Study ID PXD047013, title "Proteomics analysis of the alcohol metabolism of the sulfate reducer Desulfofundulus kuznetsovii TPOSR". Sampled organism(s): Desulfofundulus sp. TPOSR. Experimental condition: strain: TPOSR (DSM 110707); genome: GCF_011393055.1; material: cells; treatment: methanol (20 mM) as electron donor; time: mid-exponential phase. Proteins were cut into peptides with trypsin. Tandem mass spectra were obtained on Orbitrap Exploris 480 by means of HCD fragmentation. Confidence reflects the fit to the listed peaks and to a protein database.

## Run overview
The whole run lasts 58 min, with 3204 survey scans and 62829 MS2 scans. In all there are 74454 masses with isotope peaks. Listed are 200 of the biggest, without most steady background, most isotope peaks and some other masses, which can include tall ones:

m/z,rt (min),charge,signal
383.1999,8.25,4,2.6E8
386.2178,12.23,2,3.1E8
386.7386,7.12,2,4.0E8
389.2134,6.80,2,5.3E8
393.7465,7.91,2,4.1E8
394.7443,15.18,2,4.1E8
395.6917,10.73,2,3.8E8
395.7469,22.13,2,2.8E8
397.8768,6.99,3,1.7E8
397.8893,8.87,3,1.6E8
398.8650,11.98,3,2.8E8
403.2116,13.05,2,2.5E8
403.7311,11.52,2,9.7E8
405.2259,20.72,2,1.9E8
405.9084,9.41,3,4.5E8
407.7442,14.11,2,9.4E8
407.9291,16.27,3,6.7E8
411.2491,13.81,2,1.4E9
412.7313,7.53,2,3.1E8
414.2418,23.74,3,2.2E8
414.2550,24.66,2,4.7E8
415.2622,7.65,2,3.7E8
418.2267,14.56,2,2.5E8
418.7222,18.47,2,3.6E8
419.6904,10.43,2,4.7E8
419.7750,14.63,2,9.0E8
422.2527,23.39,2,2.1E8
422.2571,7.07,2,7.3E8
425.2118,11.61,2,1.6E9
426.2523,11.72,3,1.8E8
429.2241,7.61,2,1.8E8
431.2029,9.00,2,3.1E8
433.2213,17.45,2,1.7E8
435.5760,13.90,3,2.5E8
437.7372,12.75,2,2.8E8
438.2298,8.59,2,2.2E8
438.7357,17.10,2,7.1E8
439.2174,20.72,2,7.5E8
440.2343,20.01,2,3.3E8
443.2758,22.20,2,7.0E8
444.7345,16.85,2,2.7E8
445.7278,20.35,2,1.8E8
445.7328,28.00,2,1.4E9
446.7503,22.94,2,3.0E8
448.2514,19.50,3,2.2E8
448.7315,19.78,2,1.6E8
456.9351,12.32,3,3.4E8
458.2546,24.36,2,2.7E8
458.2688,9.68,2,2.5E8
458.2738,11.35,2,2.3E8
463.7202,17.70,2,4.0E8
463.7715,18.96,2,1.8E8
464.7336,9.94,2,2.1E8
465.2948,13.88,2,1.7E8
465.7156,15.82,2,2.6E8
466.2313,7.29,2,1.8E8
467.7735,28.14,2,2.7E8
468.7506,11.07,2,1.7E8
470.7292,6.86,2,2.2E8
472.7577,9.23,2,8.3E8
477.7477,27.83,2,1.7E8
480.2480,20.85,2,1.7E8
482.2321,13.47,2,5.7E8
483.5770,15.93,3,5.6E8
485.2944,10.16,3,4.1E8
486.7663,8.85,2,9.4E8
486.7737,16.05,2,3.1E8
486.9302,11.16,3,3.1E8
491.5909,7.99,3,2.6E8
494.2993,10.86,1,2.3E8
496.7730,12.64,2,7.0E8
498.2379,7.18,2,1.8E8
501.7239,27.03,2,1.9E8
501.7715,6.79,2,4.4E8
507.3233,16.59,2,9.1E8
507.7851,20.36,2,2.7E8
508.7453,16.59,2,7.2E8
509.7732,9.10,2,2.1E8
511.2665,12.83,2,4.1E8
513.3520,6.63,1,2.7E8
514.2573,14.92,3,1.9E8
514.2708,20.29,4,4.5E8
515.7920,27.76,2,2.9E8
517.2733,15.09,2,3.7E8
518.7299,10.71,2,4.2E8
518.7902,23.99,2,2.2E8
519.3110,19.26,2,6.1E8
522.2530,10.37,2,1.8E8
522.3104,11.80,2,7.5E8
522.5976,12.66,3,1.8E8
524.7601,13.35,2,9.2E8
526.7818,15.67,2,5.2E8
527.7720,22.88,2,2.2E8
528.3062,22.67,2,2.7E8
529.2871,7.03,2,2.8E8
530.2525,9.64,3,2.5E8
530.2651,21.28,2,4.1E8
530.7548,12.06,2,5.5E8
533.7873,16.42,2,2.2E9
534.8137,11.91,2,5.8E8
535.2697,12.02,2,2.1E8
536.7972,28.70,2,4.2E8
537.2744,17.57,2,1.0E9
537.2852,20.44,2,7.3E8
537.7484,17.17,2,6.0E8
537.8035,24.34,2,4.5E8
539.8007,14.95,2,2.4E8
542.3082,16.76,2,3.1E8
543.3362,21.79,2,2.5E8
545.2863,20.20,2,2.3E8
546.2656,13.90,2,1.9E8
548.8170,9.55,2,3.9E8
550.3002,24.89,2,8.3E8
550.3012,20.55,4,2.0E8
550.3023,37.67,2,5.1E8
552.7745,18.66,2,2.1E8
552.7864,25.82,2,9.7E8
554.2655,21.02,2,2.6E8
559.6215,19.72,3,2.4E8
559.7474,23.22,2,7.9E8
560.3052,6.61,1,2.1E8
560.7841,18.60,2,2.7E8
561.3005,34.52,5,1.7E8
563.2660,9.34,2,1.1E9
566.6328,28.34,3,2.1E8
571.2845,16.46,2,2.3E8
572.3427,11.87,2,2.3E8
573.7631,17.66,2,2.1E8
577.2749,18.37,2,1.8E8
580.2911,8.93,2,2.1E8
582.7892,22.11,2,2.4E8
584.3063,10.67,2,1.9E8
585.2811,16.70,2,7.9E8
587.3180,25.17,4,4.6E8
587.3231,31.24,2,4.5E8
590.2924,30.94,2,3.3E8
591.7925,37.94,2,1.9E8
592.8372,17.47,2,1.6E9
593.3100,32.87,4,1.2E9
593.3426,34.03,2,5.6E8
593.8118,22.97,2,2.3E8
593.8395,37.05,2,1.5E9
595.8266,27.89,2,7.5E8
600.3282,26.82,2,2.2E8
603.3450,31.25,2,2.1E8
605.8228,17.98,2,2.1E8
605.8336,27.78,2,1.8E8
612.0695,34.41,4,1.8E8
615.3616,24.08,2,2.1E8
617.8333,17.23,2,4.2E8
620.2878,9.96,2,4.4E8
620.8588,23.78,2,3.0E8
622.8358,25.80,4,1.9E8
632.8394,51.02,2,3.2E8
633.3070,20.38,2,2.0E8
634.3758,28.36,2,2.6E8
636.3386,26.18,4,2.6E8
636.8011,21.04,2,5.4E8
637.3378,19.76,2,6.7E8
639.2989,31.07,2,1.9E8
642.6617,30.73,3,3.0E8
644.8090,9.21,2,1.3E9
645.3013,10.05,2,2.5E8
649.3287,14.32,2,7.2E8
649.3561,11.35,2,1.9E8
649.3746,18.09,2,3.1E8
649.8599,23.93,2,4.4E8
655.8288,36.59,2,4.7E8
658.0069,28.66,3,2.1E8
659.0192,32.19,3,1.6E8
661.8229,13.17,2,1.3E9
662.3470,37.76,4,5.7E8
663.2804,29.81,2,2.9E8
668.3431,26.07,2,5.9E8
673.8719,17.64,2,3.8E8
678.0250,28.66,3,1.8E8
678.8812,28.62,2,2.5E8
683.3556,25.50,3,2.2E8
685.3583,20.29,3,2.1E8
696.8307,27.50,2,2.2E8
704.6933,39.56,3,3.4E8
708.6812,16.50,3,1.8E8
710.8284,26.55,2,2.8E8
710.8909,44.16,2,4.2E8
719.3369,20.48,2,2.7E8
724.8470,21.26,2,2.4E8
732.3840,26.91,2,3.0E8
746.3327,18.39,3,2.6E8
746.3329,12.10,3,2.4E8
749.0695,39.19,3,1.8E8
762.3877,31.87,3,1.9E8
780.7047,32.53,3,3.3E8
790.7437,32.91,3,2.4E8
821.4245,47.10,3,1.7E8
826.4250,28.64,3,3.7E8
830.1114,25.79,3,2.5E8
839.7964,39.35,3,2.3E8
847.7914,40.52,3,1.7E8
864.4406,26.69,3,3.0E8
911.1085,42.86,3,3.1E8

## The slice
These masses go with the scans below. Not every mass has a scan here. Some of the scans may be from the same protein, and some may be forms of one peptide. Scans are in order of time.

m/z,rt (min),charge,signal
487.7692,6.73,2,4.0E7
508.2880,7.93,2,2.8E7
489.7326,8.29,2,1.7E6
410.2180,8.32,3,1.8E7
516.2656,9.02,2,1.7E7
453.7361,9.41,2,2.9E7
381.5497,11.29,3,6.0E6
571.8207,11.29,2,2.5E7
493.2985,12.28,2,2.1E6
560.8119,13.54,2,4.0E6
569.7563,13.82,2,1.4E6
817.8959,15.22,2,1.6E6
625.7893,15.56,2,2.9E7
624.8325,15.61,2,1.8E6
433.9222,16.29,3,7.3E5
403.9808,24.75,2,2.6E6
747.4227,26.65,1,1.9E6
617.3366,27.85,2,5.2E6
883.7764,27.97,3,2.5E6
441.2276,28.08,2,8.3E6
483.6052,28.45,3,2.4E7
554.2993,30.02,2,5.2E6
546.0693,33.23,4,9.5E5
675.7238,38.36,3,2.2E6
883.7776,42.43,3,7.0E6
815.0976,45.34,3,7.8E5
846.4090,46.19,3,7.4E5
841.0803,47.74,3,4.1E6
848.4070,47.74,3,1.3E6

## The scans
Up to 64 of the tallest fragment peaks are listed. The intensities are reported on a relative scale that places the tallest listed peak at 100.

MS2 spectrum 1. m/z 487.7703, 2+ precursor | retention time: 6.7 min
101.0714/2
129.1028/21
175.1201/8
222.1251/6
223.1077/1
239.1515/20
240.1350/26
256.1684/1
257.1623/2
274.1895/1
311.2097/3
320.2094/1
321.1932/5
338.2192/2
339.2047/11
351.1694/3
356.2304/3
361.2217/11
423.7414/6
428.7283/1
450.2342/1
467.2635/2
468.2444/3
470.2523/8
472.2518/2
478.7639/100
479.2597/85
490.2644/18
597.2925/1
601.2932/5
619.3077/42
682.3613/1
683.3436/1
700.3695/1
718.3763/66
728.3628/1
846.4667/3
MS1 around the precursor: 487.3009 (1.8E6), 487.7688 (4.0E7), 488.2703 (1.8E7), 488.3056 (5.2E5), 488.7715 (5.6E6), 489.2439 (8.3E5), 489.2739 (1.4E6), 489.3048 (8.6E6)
Annotated peaks: 101.07 a1+, 175.12 y1+, 239.15 b2-H2O+, 240.14 b2-NH3+, 257.16 b2+, 274.19 y2+, 338.22 b3-H2O+, 339.20 b3-NH3+, 356.23 b3+, 361.22 y3+, 423.74 y7++, 467.26 b4-H2O+, 468.24 b4-NH3+, 472.25 y4-H2O+, 478.76 parent-H2O++, 479.26 parent-NH3++, 490.26 y4+, 597.29 b5-NH3+, 601.29 y5-H2O+, 619.31 y5+, 683.34 b6-H2O+, 700.37 y6-H2O+, 718.38 y6+, 846.47 y7+
Sequence: QKVEESVR
Match confidence: 0.99
Source protein: Stage IV sporulation protein A (SAMN02745219_02031, A0A1M6HIP2, Desulfofundulus thermosubterraneus)

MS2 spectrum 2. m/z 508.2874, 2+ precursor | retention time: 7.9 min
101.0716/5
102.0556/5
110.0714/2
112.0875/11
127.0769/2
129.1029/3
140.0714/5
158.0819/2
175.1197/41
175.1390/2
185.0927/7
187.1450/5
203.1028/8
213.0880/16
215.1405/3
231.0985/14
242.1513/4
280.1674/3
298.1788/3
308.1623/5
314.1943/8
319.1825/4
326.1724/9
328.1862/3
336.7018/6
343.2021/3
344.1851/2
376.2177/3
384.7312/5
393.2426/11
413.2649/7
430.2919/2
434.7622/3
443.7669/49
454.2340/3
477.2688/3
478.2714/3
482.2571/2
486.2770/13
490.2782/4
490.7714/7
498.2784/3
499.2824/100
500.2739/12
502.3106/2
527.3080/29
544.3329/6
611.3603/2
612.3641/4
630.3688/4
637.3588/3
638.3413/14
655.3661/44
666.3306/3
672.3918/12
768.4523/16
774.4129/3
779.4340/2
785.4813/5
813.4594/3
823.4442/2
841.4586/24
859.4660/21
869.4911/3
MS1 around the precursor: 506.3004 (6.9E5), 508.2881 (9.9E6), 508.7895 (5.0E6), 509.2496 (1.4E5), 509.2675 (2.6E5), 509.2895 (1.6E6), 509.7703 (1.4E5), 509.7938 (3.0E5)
Annotated peaks: 101.07 immonium Q, 102.06 a1+, 112.09 immonium R-NH3, 175.12 y1+, 187.15 int TI-CO, 203.10 a2+, 213.09 b2-H2O+, 215.14 int TI, 231.10 b2+, 242.15 int IQ, 314.19 y2-NH3+, 326.17 b3-H2O+, 328.19 y5-NH3++, 336.70 y5++, 343.20 int TIQ, 344.19 b3+, 384.73 y6-NH3++, 393.24 y6++, 413.26 y3-NH3+, 430.29 y3+, 434.76 y7-H2O++, 443.77 y7++, 454.23 b4-H2O+, 498.28 int QNVR, 499.28 parent-H2O++, 527.31 y4-NH3+, 544.33 y4+, 655.37 y5-NH3+, 672.39 y5+, 768.45 y6-NH3+, 785.48 y6+, 813.46 a7+, 823.44 b7-H2O+, 841.46 b7+, 869.49 y7-NH3+
Sequence: ETIQNVRR
Match confidence: 0.99
Source protein: Stage IV sporulation protein A (SAMN02745219_02031, A0A1M6HIP2, Desulfofundulus thermosubterraneus)

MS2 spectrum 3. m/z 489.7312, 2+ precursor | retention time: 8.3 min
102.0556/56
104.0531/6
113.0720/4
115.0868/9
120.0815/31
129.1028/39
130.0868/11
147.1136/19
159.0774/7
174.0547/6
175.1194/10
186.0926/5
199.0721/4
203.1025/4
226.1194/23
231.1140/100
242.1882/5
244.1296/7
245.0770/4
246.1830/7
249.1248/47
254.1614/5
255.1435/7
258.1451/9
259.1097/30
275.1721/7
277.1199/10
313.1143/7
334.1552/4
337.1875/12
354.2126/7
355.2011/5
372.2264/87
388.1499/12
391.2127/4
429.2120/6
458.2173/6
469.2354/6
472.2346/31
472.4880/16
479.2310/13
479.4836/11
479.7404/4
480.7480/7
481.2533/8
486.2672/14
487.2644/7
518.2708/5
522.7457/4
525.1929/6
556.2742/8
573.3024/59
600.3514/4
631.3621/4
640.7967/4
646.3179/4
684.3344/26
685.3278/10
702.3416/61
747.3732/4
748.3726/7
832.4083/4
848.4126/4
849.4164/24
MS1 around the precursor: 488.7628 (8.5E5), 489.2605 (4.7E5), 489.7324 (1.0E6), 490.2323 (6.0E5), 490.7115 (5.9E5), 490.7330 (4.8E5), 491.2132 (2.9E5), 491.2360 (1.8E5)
Annotated peaks: 102.06 a1+, 120.08 immonium F, 129.10 y1-H2O+, 130.09 y1-NH3+, 147.11 y1+, 226.12 int PQ, 249.12 a2+, 258.15 y2-NH3+, 259.11 b2-H2O+, 275.17 y2+, 277.12 b2+, 354.21 y3-H2O+, 355.20 y3-NH3+, 372.23 y3+, 388.15 b3-H2O+, 486.27 y4+, 556.27 y5-NH3+, 573.30 y5+, 684.33 y6-H2O+, 702.34 y6+, 849.42 y7+
Sequence: EFESNPQK
Match confidence: 0.99
Source protein: Stage IV sporulation protein A (SAMN02745219_02031, A0A1M6HIP2, Desulfofundulus thermosubterraneus)

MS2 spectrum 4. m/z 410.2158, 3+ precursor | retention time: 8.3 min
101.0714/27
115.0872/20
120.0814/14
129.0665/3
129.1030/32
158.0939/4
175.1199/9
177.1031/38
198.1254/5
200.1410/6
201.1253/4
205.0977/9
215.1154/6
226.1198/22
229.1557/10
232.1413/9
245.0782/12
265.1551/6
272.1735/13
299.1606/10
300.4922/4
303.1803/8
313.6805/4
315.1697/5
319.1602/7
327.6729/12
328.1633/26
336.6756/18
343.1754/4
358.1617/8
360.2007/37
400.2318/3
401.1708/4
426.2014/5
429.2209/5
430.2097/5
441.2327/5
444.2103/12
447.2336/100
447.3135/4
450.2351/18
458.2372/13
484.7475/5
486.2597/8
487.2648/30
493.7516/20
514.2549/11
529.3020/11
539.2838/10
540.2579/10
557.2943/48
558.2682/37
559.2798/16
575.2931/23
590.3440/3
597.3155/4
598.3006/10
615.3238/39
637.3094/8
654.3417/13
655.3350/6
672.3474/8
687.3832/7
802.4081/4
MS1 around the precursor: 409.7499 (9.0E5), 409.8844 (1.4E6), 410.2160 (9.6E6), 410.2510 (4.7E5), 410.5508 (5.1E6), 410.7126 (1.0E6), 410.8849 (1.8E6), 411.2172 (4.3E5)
Annotated peaks: 101.07 immonium Q, 129.07 int GA, 158.09 y1-NH3+, 175.12 y1+, 198.13 int PQ-CO, 200.14 b2+, 215.12 y2-NH3+, 226.12 int PQ, 232.14 y2+, 245.08 int DE, 303.18 y3+, 315.17 b3+, 319.16 b6-NH3++, 327.67 b6++, 328.16 y7-NH3++, 336.68 y7++, 343.18 y4-NH3+, 358.16 int DEL, 360.20 y4+, 426.20 b4-H2O+, 429.22 y5-H2O+, 430.21 y5-NH3+, 444.21 b4+, 447.23 y5+, 486.26 int KDEL, 529.30 a5+, 539.28 b5-H2O+, 557.29 b5+, 558.27 y6-NH3+, 575.29 y6+, 654.34 b6+, 672.35 y7+
Sequence: AKDELPQSGAGR
Match confidence: 0.99
Source protein: Stage IV sporulation protein A (SAMN02745219_02031, A0A1M6HIP2, Desulfofundulus thermosubterraneus)

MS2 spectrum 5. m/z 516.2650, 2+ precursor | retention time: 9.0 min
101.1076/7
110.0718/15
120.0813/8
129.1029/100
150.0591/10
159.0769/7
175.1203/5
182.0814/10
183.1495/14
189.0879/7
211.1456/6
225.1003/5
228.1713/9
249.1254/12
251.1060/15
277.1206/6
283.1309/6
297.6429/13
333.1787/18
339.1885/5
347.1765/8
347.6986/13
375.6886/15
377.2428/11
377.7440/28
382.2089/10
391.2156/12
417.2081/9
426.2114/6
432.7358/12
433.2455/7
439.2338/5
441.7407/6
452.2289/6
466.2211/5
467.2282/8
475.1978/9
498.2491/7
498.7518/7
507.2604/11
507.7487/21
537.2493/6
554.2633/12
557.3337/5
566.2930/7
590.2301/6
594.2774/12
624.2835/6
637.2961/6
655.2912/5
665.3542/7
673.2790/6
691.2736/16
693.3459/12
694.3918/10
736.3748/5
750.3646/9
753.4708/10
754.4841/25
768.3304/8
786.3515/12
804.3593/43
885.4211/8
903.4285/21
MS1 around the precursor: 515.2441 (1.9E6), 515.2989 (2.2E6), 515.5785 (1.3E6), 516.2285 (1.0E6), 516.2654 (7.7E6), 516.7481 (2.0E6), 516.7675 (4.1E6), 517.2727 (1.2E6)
Annotated peaks: 101.11 a1+, 110.07 immonium H, 150.06 y1+, 211.15 b2-NH3+, 228.17 b2+, 251.11 y2+, 339.19 b6-NH3++, 347.70 b6++, 382.21 b7-H2O++, 391.22 b7++, 432.74 b8-H2O++, 441.74 b8++, 467.23 int ITDH, 475.20 y4+, 507.26 parent-H2O++, 507.75 parent-NH3++, 557.33 b5+, 590.23 y5+, 691.27 y6+, 694.39 b6+, 786.35 y7-H2O+, 804.36 y7+, 885.42 y8-H2O+, 903.43 y8+
Sequence: KVITDHSTM
Match confidence: 0.99
Source protein: Stage IV sporulation protein A (SAMN02745219_02031, A0A1M6HIP2, Desulfofundulus thermosubterraneus)

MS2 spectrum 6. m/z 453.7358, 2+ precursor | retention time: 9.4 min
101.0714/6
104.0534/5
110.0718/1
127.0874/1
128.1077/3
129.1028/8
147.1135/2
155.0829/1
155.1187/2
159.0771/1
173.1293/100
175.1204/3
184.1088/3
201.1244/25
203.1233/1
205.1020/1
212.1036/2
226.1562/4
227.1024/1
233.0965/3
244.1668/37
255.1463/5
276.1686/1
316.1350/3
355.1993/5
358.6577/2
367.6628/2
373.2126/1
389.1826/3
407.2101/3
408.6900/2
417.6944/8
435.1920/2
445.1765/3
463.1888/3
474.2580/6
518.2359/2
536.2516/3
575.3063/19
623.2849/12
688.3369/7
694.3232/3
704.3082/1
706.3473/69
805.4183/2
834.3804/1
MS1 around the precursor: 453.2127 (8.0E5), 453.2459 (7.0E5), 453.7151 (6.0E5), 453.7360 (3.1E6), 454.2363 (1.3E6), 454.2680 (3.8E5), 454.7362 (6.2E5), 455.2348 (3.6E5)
Annotated peaks: 104.05 immonium M, 129.10 y1-H2O+, 147.11 y1+, 173.13 a2+, 201.12 b2+, 205.10 int MT-CO, 226.16 y2-H2O+, 227.10 int EP, 233.10 int MT, 244.17 y2+, 355.20 y3-H2O+, 373.21 y3+, 463.19 int MTTE, 474.26 y4+, 575.31 y5+, 688.34 y6-H2O+, 706.35 y6+, 805.42 y7+
Sequence: TVMTTEPK
Match confidence: 0.99
Source protein: Stage IV sporulation protein A (SAMN02745219_02031, A0A1M6HIP2, Desulfofundulus thermosubterraneus)

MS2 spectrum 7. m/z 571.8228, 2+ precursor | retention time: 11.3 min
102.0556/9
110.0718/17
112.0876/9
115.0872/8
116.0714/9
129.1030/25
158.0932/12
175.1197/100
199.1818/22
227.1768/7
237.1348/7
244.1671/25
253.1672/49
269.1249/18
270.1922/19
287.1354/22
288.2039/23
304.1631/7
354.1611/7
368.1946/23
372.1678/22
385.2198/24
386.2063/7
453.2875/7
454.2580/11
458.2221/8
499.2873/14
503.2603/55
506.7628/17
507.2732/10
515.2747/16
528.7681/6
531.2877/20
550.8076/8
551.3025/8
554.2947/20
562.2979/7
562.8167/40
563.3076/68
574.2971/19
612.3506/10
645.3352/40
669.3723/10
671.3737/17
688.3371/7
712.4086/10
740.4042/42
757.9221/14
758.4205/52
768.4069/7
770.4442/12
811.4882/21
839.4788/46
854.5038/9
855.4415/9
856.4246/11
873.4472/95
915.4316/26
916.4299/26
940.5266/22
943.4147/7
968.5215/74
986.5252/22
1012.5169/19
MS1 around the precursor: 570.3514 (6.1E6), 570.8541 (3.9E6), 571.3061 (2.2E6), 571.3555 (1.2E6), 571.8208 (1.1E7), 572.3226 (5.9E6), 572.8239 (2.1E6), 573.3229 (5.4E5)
Annotated peaks: 102.06 immonium E, 112.09 immonium R-NH3, 158.09 y1-NH3+, 175.12 y1+, 253.17 b2-NH3+, 270.19 b2+, 287.14 y2-NH3+, 304.16 y2+, 368.19 b3-NH3+, 385.22 b3+, 386.21 y3-NH3+, 506.76 y9-NH3++, 515.27 y9++, 531.29 y5+, 562.82 parent-H2O++, 563.31 parent-NH3++, 612.35 b5+, 645.34 y6+, 669.37 b6+, 712.41 a7+, 740.40 b7+, 758.42 y7+, 811.49 a8+, 839.48 b8+, 855.44 y8-H2O+, 856.42 y8-NH3+, 873.45 y8+, 940.53 a9+, 968.52 b9+, 1012.52 y9-NH3+
Sequence: LRDINGAVER
Match confidence: 0.99
Source protein: Stage IV sporulation protein A (SAMN02745219_02031, A0A1M6HIP2, Desulfofundulus thermosubterraneus)

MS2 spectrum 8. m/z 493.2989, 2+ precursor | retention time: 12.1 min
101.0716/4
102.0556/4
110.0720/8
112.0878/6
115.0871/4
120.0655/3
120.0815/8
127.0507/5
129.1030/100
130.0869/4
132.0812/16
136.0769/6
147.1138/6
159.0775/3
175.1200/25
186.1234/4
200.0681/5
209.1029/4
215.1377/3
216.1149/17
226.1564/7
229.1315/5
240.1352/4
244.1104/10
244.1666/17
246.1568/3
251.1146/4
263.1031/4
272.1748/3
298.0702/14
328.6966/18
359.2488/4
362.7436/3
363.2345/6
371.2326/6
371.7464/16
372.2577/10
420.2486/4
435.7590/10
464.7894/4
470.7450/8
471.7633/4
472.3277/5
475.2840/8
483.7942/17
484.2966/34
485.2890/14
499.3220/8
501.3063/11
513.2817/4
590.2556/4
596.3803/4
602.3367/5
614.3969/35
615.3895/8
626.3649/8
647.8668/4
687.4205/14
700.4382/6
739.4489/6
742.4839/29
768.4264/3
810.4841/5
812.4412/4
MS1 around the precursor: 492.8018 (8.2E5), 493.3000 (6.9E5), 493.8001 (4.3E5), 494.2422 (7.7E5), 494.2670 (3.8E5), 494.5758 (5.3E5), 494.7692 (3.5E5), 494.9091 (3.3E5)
Annotated peaks: 102.06 immonium E, 129.10 y1-H2O+, 130.09 y1-NH3+, 147.11 y1+, 216.11 a2+, 226.16 y2-H2O+, 244.11 b2+, 244.17 y2+, 362.74 y6-H2O++, 363.23 y6-NH3++, 371.23 int KLE, 371.75 y6++, 372.26 y3+, 420.25 b7++, 464.79 y7++, 484.30 parent-H2O++, 485.29 b4+, 501.31 y4+, 596.38 y5-H2O+, 614.40 y5+, 742.48 y6+
Sequence: GWKLEKPK
Match confidence: 0.99
Source protein: LL-diaminopimelate aminotransferase (dapL, A0A1M6BR64, Desulfofundulus thermosubterraneus)

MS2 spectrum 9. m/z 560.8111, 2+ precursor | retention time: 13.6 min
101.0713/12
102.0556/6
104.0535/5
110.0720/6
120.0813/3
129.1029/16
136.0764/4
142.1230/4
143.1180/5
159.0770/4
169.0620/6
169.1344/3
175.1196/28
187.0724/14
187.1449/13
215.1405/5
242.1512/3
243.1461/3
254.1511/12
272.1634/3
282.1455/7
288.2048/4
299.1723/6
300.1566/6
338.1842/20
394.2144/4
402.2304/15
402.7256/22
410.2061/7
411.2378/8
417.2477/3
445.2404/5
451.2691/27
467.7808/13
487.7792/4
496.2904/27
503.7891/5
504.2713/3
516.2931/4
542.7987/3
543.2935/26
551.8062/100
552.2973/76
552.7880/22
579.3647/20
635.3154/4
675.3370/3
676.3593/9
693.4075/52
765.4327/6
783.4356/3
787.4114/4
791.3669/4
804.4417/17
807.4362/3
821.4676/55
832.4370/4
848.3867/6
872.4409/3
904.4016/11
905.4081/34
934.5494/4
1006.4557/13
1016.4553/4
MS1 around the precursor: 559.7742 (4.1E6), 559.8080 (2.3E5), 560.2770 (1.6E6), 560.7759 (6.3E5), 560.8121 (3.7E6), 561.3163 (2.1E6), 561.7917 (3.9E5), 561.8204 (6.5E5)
Annotated peaks: 101.07 immonium Q, 102.06 a1+, 136.08 immonium Y, 159.08 a2+, 169.06 b2-H2O+, 175.12 y1+, 187.07 b2+, 242.15 int IQ, 243.15 int NK, 272.16 a3+, 282.15 b3-H2O+, 299.17 int GIQ, 300.16 b3+, 338.18 y2+, 402.73 y6-NH3++, 410.21 b4-H2O+, 411.24 y6++, 451.27 y3+, 467.78 y7++, 487.78 y8-NH3++, 496.29 y8++, 551.81 parent-H2O++, 552.30 parent-NH3++, 579.36 y4+, 693.41 y5+, 765.43 b7-H2O+, 783.44 b7+, 804.44 y6-NH3+, 821.47 y6+, 934.55 y7+
Sequence: EGIQNKLYR
Match confidence: 0.99
Source protein: Stage IV sporulation protein A (SAMN02745219_02031, A0A1M6HIP2, Desulfofundulus thermosubterraneus)

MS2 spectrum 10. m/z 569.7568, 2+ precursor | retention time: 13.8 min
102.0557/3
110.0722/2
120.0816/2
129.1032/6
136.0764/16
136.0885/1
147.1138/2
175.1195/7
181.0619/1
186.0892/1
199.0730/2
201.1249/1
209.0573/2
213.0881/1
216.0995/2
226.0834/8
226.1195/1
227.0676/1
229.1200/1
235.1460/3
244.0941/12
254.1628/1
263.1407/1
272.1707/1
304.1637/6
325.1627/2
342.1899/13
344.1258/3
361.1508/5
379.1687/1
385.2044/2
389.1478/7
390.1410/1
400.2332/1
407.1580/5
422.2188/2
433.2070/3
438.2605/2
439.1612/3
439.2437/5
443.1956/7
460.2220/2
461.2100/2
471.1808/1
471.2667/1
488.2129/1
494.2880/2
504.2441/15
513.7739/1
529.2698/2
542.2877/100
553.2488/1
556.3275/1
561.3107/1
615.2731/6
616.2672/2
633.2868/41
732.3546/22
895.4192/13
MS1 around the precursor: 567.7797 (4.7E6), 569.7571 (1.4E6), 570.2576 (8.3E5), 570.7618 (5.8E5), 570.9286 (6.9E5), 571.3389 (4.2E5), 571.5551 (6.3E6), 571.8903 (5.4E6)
Annotated peaks: 102.06 a1+, 136.08 immonium Y, 175.12 y1+, 201.12 int VE-CO, 216.10 a2+, 226.08 b2-H2O+, 227.07 b2-NH3+, 229.12 int VE, 235.15 int YV-CO, 244.09 b2+, 263.14 int YV, 304.16 y2+, 389.15 b3-H2O+, 407.16 b3+, 433.21 y3+, 488.21 b4-H2O+, 504.24 y4+, 615.27 y5-H2O+, 633.29 y5+, 732.35 y6+, 895.42 y7+
Sequence: ENYVEAEER
Match confidence: 0.99
Source protein: Stage IV sporulation protein A (SAMN02745219_02031, A0A1M6HIP2, Desulfofundulus thermosubterraneus)

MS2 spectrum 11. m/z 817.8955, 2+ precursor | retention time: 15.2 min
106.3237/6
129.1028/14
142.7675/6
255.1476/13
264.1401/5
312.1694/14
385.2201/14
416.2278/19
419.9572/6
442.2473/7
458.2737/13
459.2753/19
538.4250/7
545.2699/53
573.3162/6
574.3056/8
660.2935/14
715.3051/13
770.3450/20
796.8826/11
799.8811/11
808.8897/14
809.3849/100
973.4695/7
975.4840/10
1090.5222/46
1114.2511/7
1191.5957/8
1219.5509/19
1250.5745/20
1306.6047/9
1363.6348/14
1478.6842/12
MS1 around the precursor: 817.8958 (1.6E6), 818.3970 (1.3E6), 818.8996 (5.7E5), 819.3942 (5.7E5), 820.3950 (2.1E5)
Annotated peaks: 255.15 y2-NH3+, 312.17 y3-NH3+, 385.22 b3+, 416.23 y4+, 442.25 b4+, 545.27 y5+, 660.29 y6+, 808.89 parent-H2O++, 809.38 parent-NH3++, 975.48 b9+, 1090.52 b10+, 1219.55 b11+, 1250.57 y12+, 1306.60 b12+, 1363.63 b13+, 1478.68 y14+
Sequence: RVEGALGYEDESGPR
Match confidence: 0.99
Source protein: Stage IV sporulation protein A (SAMN02745219_02031, A0A1M6HIP2, Desulfofundulus thermosubterraneus)

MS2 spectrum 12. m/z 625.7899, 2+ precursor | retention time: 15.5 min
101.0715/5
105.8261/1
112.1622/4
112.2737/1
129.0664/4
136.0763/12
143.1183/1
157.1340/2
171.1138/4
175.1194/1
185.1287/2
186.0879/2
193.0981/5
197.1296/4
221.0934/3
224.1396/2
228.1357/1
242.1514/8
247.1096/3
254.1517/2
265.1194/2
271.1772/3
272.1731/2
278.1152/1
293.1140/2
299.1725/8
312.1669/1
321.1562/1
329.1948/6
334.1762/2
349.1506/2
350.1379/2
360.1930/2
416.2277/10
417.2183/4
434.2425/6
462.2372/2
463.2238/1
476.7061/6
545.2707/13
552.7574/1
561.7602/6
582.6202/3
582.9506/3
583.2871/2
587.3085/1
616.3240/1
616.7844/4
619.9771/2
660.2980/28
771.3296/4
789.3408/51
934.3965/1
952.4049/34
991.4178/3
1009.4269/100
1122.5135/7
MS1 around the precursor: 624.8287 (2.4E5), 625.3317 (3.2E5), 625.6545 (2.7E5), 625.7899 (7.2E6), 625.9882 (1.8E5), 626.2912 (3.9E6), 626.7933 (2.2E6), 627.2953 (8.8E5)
Compared with scan 11, the neutral mass is about 384.21 Da lighter. Recurring here: scan 11's y4+, y5+ and y6+.
Annotated peaks: 101.07 a2+, 129.07 b2+, 136.08 immonium Y, 143.12 int LG-CO, 157.13 int AL-CO, 171.11 int LG, 175.12 y1+, 185.13 int AL, 193.10 int GY-CO, 221.09 int GY, 224.14 b3-H2O+, 242.15 b3+, 265.12 int YE-CO, 271.18 a4+, 272.17 y2+, 293.11 int YE, 299.17 b4+, 312.17 y3-NH3+, 329.19 y3+, 334.18 int LGY, 350.14 int GYE, 416.23 y4+, 434.24 a5+, 462.24 b5+, 463.22 int LGYE, 476.71 y8++, 545.27 y5+, 552.76 y10-H2O++, 561.76 y10++, 616.78 parent-H2O++, 660.30 y6+, 771.33 y7-H2O+, 789.34 y7+, 934.40 y8-H2O+, 952.40 y8+, 991.42 y9-H2O+, 1009.43 y9+, 1122.51 y10+
Sequence: GALGYEDESGPR
Match confidence: 0.99
Source protein: Stage IV sporulation protein A (SAMN02745219_02031, A0A1M6HIP2, Desulfofundulus thermosubterraneus)

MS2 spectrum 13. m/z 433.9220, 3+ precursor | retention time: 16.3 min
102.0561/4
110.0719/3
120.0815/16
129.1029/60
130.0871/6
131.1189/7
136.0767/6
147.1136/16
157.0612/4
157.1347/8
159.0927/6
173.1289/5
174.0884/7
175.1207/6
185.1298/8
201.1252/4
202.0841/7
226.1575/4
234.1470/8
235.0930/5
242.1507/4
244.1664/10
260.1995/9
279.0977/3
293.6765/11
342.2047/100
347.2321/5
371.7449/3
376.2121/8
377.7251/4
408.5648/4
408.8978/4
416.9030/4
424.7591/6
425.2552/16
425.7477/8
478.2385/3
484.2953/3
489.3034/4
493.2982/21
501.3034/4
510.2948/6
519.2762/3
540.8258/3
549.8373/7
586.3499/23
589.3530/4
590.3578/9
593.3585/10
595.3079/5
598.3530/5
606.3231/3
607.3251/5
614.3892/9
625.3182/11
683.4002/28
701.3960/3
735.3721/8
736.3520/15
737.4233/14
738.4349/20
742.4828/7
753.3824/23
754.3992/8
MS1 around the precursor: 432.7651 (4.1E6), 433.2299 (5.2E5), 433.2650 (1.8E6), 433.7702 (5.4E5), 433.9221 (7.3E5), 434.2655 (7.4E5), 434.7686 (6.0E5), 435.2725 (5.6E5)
Relative to scan 8, this peptide measures about 314.16 Da heavier. The peaks in common include scan 8's y1+, y2+, y4+, y5+, y6+ and y6++.
Annotated peaks: 102.06 immonium E, 129.10 y1-H2O+, 130.09 y1-NH3+, 147.11 y1+, 159.09 immonium W, 174.09 a2+, 202.08 b2+, 226.16 y2-H2O+, 242.15 y4-H2O++, 244.17 y2+, 371.74 y6++, 484.30 y8-H2O++, 493.30 y8++, 501.30 y4+, 540.83 y9-H2O++, 549.84 y9++, 593.36 y10++, 614.39 y5+, 742.48 y6+
Sequence: NSLGWKLEKPK
Match confidence: 0.99
Source protein: LL-diaminopimelate aminotransferase (dapL, A0A1M6BR64, Desulfofundulus thermosubterraneus)

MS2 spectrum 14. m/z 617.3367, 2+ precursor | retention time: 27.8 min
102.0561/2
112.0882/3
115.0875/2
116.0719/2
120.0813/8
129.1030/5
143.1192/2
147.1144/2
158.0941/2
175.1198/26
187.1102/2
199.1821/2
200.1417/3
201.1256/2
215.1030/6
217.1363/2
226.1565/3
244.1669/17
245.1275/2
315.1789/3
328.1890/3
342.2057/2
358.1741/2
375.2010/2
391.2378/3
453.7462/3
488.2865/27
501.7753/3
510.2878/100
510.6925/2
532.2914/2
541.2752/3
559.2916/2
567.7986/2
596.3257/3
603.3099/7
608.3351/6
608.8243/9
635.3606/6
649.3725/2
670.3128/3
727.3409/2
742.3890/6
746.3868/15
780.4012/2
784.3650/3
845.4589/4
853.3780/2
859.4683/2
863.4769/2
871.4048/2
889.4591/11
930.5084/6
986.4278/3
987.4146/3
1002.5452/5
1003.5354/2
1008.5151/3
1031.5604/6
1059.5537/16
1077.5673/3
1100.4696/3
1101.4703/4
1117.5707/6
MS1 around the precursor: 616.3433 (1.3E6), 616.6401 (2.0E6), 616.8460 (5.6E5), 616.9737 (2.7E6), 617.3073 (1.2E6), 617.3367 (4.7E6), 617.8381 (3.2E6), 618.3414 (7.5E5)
Annotated peaks: 102.06 immonium E, 112.09 immonium R-NH3, 120.08 immonium F, 158.09 y1-NH3+, 175.12 y1+, 187.11 a2+, 215.10 b2+, 328.19 b3+, 358.17 y3-NH3+, 375.20 y3+, 453.75 y7++, 488.29 y4+, 501.78 y8-NH3++, 510.29 y8++, 532.29 int DIFR, 559.29 y9-NH3++, 567.80 y9++, 603.31 y5+, 608.34 parent-H2O++, 608.82 parent-NH3++, 742.39 y6-NH3+, 746.39 b6+, 859.47 b7+, 889.46 y7-NH3+, 930.51 b8+, 1002.55 y8-NH3+, 1031.56 a9+, 1059.55 b9+, 1117.57 y9-NH3+
Sequence: VDIFRDIAER
Match confidence: 0.99
Source protein: Stage IV sporulation protein A (SAMN02745219_02031, A0A1M6HIP2, Desulfofundulus thermosubterraneus)

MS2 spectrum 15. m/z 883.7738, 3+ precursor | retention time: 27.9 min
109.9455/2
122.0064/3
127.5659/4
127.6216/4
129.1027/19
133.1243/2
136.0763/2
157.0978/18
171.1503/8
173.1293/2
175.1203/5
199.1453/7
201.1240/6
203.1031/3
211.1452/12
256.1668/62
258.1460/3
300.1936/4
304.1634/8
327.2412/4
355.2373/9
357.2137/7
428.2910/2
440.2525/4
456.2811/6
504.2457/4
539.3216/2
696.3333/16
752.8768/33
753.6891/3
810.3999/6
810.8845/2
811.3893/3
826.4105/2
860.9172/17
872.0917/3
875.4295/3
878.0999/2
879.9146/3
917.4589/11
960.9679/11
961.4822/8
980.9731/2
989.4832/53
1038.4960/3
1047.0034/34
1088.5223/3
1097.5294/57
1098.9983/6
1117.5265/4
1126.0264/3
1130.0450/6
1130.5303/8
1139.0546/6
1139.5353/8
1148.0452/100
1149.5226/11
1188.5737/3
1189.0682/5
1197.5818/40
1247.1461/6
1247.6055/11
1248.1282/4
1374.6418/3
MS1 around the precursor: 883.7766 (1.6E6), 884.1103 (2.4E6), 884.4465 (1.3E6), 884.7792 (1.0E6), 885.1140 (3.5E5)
Relative to scan 10, this peptide measures about 1510.80 Da heavier. The peaks in common include that scan's y1+, y2+ and y4+.
Annotated peaks: 129.10 a2+, 136.08 immonium Y, 157.10 b2+, 171.15 int VV-CO, 173.13 int VT-CO, 175.12 y1+, 199.15 int VV, 201.12 int VT, 203.10 int TT, 211.15 int IP, 256.17 b3+, 258.15 int GSI, 300.19 int VVT, 304.16 y2+, 327.24 a4+, 355.24 b4+, 428.29 a5+, 456.28 b5+, 504.25 y4+, 539.32 b6-H2O+, 696.33 y11++, 752.88 y12++, 810.40 y13++, 860.92 y14++, 878.10 parent-NH3+++, 917.46 y15++, 960.97 y16++, 980.97 y17-NH3++, 989.48 y17++, 1038.50 y18-NH3++, 1047.00 y18++, 1088.52 y19-H2O++, 1097.53 y19++, 1139.05 y20-H2O++, 1139.54 y20-NH3++, 1148.05 y20++, 1188.57 y21-H2O++, 1189.07 y21-NH3++, 1197.58 y21++, 1374.64 y11-NH3+
Sequence: GVVVTTDGSITDIPRENYVEAEER
Match confidence: 0.99
Source protein: Stage IV sporulation protein A (SAMN02745219_02031, A0A1M6HIP2, Desulfofundulus thermosubterraneus)

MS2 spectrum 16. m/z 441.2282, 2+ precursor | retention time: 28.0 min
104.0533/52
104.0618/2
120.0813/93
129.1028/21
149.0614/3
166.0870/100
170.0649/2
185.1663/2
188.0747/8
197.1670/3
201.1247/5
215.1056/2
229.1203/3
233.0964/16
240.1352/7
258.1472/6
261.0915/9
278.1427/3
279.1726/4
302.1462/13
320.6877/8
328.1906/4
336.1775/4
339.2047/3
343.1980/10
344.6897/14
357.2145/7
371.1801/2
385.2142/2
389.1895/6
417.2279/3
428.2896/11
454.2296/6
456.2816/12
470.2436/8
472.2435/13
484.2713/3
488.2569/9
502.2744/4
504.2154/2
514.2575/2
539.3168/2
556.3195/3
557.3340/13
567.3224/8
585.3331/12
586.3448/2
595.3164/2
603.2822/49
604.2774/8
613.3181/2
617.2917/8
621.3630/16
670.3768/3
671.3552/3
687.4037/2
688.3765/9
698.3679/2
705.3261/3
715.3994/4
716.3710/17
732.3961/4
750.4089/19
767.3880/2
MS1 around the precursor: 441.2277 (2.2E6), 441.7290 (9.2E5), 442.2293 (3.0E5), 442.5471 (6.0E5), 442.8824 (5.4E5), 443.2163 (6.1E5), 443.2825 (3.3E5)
Annotated peaks: 104.05 immonium M, 120.08 immonium F, 166.09 y1+, 201.12 int DI-CO, 215.11 int VD, 229.12 int DI, 233.10 a2+, 240.14 int EK-H2O, 258.15 int EK, 261.09 b2+, 279.17 y2+, 302.15 b5++, 328.19 int VDI, 339.20 int EKV-H2O, 343.20 int KVD, 357.21 int EKV, 371.18 b3-H2O+, 389.19 b3+, 456.28 int KVDI, 470.24 b4-H2O+, 472.24 int EKVD, 488.26 b4+, 603.28 b5+, 621.36 y5+, 688.38 a6+, 698.37 b6-H2O+, 716.37 b6+, 732.40 y6-H2O+, 750.41 y6+
Sequence: MEKVDIF
Match confidence: 0.98
Source protein: Stage IV sporulation protein A (SAMN02745219_02031, A0A1M6HIP2, Desulfofundulus thermosubterraneus)

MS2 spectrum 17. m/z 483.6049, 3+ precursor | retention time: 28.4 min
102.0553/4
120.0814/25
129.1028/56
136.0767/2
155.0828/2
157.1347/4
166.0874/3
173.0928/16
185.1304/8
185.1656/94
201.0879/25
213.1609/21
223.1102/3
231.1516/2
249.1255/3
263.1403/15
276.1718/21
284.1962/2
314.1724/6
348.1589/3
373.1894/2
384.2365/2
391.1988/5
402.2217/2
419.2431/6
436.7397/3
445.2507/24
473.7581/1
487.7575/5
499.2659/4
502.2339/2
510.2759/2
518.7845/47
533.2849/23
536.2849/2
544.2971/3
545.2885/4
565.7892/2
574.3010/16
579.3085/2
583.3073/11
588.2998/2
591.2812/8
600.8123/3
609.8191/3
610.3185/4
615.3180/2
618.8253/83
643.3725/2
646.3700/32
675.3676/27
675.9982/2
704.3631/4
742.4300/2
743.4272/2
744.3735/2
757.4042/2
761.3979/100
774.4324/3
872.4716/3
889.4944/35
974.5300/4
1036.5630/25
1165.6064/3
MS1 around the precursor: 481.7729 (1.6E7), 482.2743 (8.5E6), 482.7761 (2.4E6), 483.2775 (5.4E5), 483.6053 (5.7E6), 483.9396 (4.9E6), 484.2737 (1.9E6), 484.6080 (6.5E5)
Annotated peaks: 102.06 immonium E, 120.08 immonium F, 157.13 int IA-CO, 166.09 y1+, 173.09 int AE-CO, 185.13 int IA, 185.17 a2+, 201.09 int AE, 213.16 b2+, 263.14 y2+, 276.17 int FK, 284.20 b3+, 314.17 int IAE, 348.16 int AEF, 384.24 int INR, 391.20 int FKD, 402.22 b7++, 419.24 y3+, 436.74 y7-NH3++, 445.25 y7++, 499.27 int DINR, 510.28 y8-NH3++, 518.78 y8++, 533.28 y4+, 574.30 y9-H2O++, 583.31 y9++, 609.82 y10-H2O++, 610.32 y10-NH3++, 618.83 y10++, 646.37 y5+, 675.37 y11++, 744.37 y6-NH3+, 761.40 y6+, 872.47 y7-NH3+, 889.49 y7+, 1036.56 y8+, 1165.61 y9+
Sequence: VIAEFKDINRPF
Match confidence: 0.99
Source protein: Stage IV sporulation protein A (SAMN02745219_02031, A0A1M6HIP2, Desulfofundulus thermosubterraneus)

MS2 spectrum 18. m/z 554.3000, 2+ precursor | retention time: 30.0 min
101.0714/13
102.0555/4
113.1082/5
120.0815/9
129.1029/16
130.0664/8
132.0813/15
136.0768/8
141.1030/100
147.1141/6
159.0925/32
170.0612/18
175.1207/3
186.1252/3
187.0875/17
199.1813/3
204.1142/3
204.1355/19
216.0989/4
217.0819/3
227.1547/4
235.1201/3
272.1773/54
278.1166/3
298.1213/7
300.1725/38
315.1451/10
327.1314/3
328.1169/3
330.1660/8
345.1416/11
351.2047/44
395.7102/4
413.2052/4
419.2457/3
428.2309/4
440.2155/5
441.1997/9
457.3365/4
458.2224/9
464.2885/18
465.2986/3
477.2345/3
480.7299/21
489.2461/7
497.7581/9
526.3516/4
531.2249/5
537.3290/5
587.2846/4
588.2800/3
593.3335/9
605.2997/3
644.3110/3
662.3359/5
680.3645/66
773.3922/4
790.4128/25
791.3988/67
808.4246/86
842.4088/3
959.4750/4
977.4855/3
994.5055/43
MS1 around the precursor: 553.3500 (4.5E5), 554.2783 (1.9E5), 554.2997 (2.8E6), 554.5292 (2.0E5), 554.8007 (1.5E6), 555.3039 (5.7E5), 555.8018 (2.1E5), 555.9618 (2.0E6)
Annotated peaks: 101.07 immonium Q, 102.06 immonium E, 120.08 immonium F, 129.10 y1-H2O+, 147.11 y1+, 159.09 immonium W, 186.13 y2-H2O+, 204.14 y2+, 216.10 int QS, 217.08 int SE, 272.18 a2+, 300.17 b2+, 315.15 int WQ, 327.13 int QSE-H2O, 330.17 int SEI, 345.14 int QSE, 351.20 y3+, 395.71 y7-H2O++, 428.23 b3+, 464.29 y4+, 477.23 int SEIF, 489.25 y8-NH3++, 497.76 y8++, 531.22 int WQSE, 593.33 y5+, 644.31 b5+, 680.36 y6+, 790.41 y7-H2O+, 791.40 y7-NH3+, 808.42 y7+, 977.49 y8-NH3+, 994.51 y8+
Sequence: IWQSEIFGK
Match confidence: 0.99
Source protein: Stage IV sporulation protein A (SAMN02745219_02031, A0A1M6HIP2, Desulfofundulus thermosubterraneus)

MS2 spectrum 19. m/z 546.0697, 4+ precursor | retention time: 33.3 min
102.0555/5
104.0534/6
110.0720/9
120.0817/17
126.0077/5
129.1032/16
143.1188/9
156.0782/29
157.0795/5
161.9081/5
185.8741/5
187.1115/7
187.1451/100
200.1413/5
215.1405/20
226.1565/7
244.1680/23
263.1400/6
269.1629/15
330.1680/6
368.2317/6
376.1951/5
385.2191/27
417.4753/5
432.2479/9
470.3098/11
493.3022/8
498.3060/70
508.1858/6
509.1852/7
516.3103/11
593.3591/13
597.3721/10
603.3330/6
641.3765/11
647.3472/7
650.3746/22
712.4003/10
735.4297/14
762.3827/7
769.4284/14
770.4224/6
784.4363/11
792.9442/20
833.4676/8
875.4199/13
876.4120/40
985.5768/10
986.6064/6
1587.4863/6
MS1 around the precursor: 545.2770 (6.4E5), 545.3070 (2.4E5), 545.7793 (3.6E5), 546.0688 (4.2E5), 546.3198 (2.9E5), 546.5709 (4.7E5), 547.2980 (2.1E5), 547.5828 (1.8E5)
Against scan 13, the neutral mass is about 881.51 Da heavier. Recurring here: that scan's y2+, y8++ and y10++.
Annotated peaks: 102.06 immonium E, 129.10 y1-H2O+, 226.16 y2-H2O+, 244.17 y2+, 385.22 b3+, 470.31 a4+, 493.30 y8++, 498.31 b4+, 593.36 y10++, 597.37 b5+, 641.38 y11-H2O++, 650.37 y11++, 712.40 b6+, 735.43 y13++, 769.43 b7+, 784.44 b14++, 792.94 y14++, 833.47 y15-H2O++, 985.58 y8+
Sequence: RDILVDGLNSLGWKLEKPK
Match confidence: 0.99
Source protein: LL-diaminopimelate aminotransferase (dapL, A0A1M6BR64, Desulfofundulus thermosubterraneus)

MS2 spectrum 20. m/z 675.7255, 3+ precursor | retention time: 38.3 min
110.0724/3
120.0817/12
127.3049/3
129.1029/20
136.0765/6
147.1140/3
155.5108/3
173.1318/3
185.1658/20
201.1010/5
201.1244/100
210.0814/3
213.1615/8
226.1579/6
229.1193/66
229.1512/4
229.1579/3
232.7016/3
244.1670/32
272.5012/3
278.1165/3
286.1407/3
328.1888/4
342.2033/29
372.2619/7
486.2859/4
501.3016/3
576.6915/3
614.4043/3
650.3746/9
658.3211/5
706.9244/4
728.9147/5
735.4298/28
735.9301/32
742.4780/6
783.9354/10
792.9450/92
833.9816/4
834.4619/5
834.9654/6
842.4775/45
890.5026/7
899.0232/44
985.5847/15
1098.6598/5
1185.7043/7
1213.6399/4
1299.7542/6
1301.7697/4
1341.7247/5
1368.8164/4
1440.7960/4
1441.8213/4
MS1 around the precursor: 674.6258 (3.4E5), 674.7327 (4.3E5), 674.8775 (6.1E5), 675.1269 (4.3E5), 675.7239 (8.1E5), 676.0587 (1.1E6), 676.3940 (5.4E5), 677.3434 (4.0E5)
Against scan 19, this peptide measures about 156.10 Da lighter. The peaks in common include that scan's y2+, y8+, y11++, y13++ and y14++. Shifted by that mass: that scan's b3+ to 229.12 (b2+ here), b4+ to 342.20 (b3+ here).
Annotated peaks: 129.10 y1-H2O+, 147.11 y1+, 185.17 int LV-CO, 201.12 a2+, 213.16 int LV, 226.16 y2-H2O+, 229.12 b2+, 244.17 y2+, 286.14 int DGL, 328.19 int LVD, 342.20 b3+, 372.26 y3+, 501.30 y4+, 650.37 y11++, 706.92 y12++, 735.43 y13++, 735.93 y13++ isotope, 742.48 y6+, 783.94 y14-H2O++, 792.95 y14++, 842.48 y15++, 890.50 y16-NH3++, 899.02 y16++, 985.58 y8+, 1098.66 y9+, 1185.70 y10+, 1299.75 y11+
Sequence: DILVDGLNSLGWKLEKPK
Match confidence: 0.90
Source protein: LL-diaminopimelate aminotransferase (dapL, A0A1M6BR64, Desulfofundulus thermosubterraneus)

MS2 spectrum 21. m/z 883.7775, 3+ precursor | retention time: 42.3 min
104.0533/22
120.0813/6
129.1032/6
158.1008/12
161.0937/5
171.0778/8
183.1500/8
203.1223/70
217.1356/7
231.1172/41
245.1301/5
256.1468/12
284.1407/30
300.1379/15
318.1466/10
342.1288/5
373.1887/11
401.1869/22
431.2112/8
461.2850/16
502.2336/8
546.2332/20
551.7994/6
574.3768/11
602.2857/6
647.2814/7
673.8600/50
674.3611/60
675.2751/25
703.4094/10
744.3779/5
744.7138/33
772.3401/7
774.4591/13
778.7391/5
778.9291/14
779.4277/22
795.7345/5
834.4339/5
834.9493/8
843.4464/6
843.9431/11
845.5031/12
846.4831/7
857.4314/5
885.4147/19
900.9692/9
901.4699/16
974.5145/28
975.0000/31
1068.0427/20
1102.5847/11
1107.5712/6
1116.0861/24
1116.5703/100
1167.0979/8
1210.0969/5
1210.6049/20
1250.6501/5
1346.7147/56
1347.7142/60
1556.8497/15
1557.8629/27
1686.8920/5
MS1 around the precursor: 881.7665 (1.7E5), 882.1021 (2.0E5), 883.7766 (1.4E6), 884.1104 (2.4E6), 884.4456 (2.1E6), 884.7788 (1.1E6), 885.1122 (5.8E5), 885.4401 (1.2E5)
Annotated peaks: 104.05 immonium M, 120.08 immonium F, 129.10 y1-H2O+, 203.12 a2+, 231.12 b2+, 300.14 b3-H2O+, 318.15 b3+, 342.13 int DEP, 373.19 int PFQ, 401.19 b4-H2O+, 431.21 int PWF, 461.29 y4+, 502.23 int PFQE, 546.23 int PWFD, 551.80 y10++, 574.38 y5+, 673.86 y12++, 674.36 y12++ isotope, 703.41 y6+, 774.46 y7+, 778.93 y14++, 779.43 y14++ isotope, 834.43 y15-H2O++, 834.95 y15-NH3++, 843.45 y15++, 843.94 y15++ isotope, 900.97 y16++, 901.47 y16++ isotope, 974.51 y9+, 1102.58 y10+, 1210.10 y21++, 1250.65 y22-H2O++, 1346.71 y12+, 1347.71 y12+ isotope, 1556.85 y14+, 1557.86 y14+ isotope
Sequence: MVSTPWFDEPIPFQEAAEIGTRK
Match confidence: 0.99
Source protein: Stage IV sporulation protein A (SAMN02745219_02031, A0A1M6HIP2, Desulfofundulus thermosubterraneus)

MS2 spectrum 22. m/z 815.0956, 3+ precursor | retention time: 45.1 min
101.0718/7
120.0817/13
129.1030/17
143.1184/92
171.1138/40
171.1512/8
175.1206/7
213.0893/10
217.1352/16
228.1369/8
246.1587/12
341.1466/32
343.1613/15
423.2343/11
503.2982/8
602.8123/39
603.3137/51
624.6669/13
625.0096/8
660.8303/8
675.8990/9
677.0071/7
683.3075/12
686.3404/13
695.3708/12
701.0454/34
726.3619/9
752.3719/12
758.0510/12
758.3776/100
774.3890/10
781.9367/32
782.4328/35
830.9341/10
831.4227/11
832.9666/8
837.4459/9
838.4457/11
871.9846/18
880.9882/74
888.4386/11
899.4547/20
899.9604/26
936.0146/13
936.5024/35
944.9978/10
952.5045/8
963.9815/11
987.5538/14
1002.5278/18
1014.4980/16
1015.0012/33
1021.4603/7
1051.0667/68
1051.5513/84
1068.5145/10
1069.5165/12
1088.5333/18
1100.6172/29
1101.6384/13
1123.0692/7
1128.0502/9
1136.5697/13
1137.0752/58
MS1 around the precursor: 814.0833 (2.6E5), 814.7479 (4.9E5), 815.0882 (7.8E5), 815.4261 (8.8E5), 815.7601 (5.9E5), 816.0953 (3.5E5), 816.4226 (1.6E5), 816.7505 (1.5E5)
Annotated peaks: 101.07 immonium Q, 143.12 a2+, 171.11 b2+, 175.12 y1+, 213.09 int DP, 228.14 b3+, 246.16 y2+, 341.15 int PDQ, 343.16 b4+, 503.30 y4+, 675.90 y11++, 683.31 b7+, 781.94 y13++, 782.43 y13++ isotope, 871.98 y15-H2O++, 880.99 y15++, 936.01 y16-H2O++, 936.50 y16-NH3++, 945.00 y16++, 987.55 y8+, 1002.53 y17++, 1051.07 y18++, 1100.62 y9+, 1137.08 y20++
Sequence: GIGDPDQPTPDHIIEELIKEAR
Match confidence: 0.99
Source protein: LL-diaminopimelate aminotransferase (dapL, A0A1M6BR64, Desulfofundulus thermosubterraneus)

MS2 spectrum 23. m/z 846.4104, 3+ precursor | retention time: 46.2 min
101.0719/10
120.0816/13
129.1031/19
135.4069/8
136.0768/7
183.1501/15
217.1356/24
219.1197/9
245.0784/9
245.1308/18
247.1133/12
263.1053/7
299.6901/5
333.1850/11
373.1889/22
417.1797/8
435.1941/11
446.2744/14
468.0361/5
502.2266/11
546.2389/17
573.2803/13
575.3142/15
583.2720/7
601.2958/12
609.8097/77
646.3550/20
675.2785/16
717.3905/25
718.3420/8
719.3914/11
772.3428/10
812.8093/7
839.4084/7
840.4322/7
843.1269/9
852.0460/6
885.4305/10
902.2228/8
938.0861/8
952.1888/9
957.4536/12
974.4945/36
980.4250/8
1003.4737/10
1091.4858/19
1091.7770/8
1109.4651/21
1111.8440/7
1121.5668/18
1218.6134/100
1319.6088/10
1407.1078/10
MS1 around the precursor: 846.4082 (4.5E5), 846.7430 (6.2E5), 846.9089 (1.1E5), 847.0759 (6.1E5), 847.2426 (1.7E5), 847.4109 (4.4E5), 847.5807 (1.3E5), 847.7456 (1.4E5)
Annotated peaks: 101.07 immonium Q, 120.08 immonium F, 217.14 int PF-CO, 219.12 a2+, 245.08 int DE, 245.13 int PF, 247.11 b2+, 263.11 int FD, 333.19 y3+, 373.19 int PFQ, 417.18 b4-H2O+, 435.19 b4+, 446.27 y4+, 546.24 int PWFD, 575.31 y5+, 601.30 y11-NH3++, 609.81 y11++, 646.36 y6+, 675.28 int PWFDE, 717.39 y7+, 957.45 y9-NH3+, 974.49 y9+, 980.43 b8+, 1003.47 y17++, 1109.47 b9+, 1121.57 y10+, 1218.61 y11+, 1319.61 b11+
Sequence: M[Oxidation]VSTPWFDEPIPFQEAAEIGTR
Match confidence: 0.99
Source protein: Stage IV sporulation protein A (SAMN02745219_02031, A0A1M6HIP2, Desulfofundulus thermosubterraneus)

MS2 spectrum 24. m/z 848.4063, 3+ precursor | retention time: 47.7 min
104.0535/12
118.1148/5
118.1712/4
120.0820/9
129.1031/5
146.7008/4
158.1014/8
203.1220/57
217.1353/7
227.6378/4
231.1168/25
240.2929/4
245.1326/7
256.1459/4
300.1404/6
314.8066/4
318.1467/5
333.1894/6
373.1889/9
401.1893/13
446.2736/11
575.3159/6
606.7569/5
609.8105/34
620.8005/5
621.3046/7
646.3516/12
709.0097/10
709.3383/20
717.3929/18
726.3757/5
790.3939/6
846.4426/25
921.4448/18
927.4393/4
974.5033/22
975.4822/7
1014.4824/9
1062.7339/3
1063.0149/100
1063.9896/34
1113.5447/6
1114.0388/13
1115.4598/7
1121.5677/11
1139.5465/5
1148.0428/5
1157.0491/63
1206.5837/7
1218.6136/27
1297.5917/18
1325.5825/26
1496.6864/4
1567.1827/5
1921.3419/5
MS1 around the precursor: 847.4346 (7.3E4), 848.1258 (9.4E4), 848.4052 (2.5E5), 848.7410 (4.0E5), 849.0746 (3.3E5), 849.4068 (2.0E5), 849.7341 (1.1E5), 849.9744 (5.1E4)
Compared with scan 23, the neutral mass is about 5.99 Da heavier. Shared peaks include that scan's y4+, y5+, y6+, y7+, y9+, y10+, y11+ and y11++. Moved by the same mass: that scan's b9+ to 1115.46, b11+ to 1325.58.
Annotated peaks: 104.05 immonium M, 120.08 immonium F, 203.12 a2+, 231.12 b2+, 300.14 b3-H2O+, 318.15 b3+, 333.19 y3+, 373.19 int PFQ, 401.19 b4-H2O+, 446.27 y4+, 575.32 y5+, 609.81 y11++, 646.35 y6+, 717.39 y7+, 790.39 y14++, 846.44 y8+, 921.44 y16++, 974.50 y9+, 1014.48 y17++, 1063.01 y18++, 1113.54 y19++, 1114.04 y19++ isotope, 1115.46 b9+, 1121.57 y10+, 1148.04 y20-H2O++, 1157.05 y20++, 1206.58 y21++, 1218.61 y11+, 1297.59 a11+, 1325.58 b11+
Sequence: MVSTPWFDEPIPFQEAAEIGTR + a sodium ion in place of a proton (+21.982 Da) (site open)
Match confidence: 0.90
Source protein: Stage IV sporulation protein A (SAMN02745219_02031, A0A1M6HIP2, Desulfofundulus thermosubterraneus)

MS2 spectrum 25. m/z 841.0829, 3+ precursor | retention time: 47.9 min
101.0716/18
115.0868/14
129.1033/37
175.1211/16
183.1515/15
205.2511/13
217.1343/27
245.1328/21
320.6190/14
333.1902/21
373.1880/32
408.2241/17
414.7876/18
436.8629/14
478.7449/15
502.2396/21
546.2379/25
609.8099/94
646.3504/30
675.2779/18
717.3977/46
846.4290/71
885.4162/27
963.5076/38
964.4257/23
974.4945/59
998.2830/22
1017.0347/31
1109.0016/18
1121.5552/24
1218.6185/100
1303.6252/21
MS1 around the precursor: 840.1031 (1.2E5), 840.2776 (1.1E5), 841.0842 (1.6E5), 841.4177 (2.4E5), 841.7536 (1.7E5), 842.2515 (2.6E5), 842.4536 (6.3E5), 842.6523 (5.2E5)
Compared with scan 23, the neutral mass is about 15.98 Da lighter. The peaks in common include scan 23's y3+, y6+, y7+, y9+, y10+, y11+ and y11++. Moved by the same mass: scan 23's b8+ to 964.43, b11+ to 1303.63.
Annotated peaks: 101.07 immonium Q, 175.12 y1+, 333.19 y3+, 373.19 int PFQ, 478.74 y9-H2O++, 546.24 int PWFD, 609.81 y11++, 646.35 y6+, 675.28 int PWFDE, 717.40 y7+, 846.43 y8+, 964.43 b8+, 974.49 y9+, 1121.56 y10+, 1218.62 y11+, 1303.63 b11+
Sequence: MVSTPWFDEPIPFQEAAEIGTR
Match confidence: 0.90
Source protein: Stage IV sporulation protein A (SAMN02745219_02031, A0A1M6HIP2, Desulfofundulus thermosubterraneus)

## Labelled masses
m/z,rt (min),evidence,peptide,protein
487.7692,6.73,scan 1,QKVEESVR,Stage IV sporulation protein A (A0A1M6HIP2)
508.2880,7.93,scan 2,ETIQNVRR,Stage IV sporulation protein A (A0A1M6HIP2)
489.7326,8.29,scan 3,EFESNPQK,Stage IV sporulation protein A (A0A1M6HIP2)
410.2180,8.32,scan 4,AKDELPQSGAGR,Stage IV sporulation protein A (A0A1M6HIP2)
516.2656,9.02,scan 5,KVITDHSTM,Stage IV sporulation protein A (A0A1M6HIP2)
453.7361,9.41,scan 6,TVMTTEPK,Stage IV sporulation protein A (A0A1M6HIP2)
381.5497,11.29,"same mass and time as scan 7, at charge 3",LRDINGAVER,Stage IV sporulation protein A (A0A1M6HIP2)
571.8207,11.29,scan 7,LRDINGAVER,Stage IV sporulation protein A (A0A1M6HIP2)
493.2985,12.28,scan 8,GWKLEKPK,dapL
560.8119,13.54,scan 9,EGIQNKLYR,Stage IV sporulation protein A (A0A1M6HIP2)
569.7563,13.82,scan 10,ENYVEAEER,Stage IV sporulation protein A (A0A1M6HIP2)
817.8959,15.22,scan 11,RVEGALGYEDESGPR,Stage IV sporulation protein A (A0A1M6HIP2)
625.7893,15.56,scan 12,GALGYEDESGPR,Stage IV sporulation protein A (A0A1M6HIP2)
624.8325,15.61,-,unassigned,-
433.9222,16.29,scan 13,NSLGWKLEKPK,dapL
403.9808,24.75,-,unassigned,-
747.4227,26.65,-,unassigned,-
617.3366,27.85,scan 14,VDIFRDIAER,Stage IV sporulation protein A (A0A1M6HIP2)
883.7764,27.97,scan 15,GVVVTTDGSITDIPRENYVEAEER,Stage IV sporulation protein A (A0A1M6HIP2)
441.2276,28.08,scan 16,MEKVDIF,Stage IV sporulation protein A (A0A1M6HIP2)
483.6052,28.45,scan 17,VIAEFKDINRPF,Stage IV sporulation protein A (A0A1M6HIP2)
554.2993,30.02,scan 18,IWQSEIFGK,Stage IV sporulation protein A (A0A1M6HIP2)
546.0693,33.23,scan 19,RDILVDGLNSLGWKLEKPK,dapL
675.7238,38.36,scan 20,DILVDGLNSLGWKLEKPK,dapL
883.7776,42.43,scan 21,MVSTPWFDEPIPFQEAAEIGTRK,Stage IV sporulation protein A (A0A1M6HIP2)
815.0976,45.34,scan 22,GIGDPDQPTPDHIIEELIKEAR,dapL
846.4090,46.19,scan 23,M[Oxidation]VSTPWFDEPIPFQEAAEIGTR,Stage IV sporulation protein A (A0A1M6HIP2)
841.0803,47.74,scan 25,MVSTPWFDEPIPFQEAAEIGTR,Stage IV sporulation protein A (A0A1M6HIP2)
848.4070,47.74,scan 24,"MVSTPWFDEPIPFQEAAEIGTR, carrying a sodium ion in place of a proton (+21.982 Da) at an undetermined site",Stage IV sporulation protein A (A0A1M6HIP2)

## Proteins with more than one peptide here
- Scans 1, 2, 3, 4, 5, 6, 7, 9, 10, 11, 12, 14, 15, 16, 17, 18, 21, 23, 24 and 25: 18 peptides of Stage IV sporulation protein A (SAMN02745219_02031, A0A1M6HIP2, Desulfofundulus thermosubterraneus). These scans cover residues 1-13, 55-74, 102-183, 260-285, 431-447 and 455-463 of its 492 residues.
- Scans 8, 13, 19, 20 and 22: 5 peptides of LL-diaminopimelate aminotransferase (dapL, A0A1M6BR64, Desulfofundulus thermosubterraneus). These scans cover residues 38-59 and 303-321 of its 392 residues.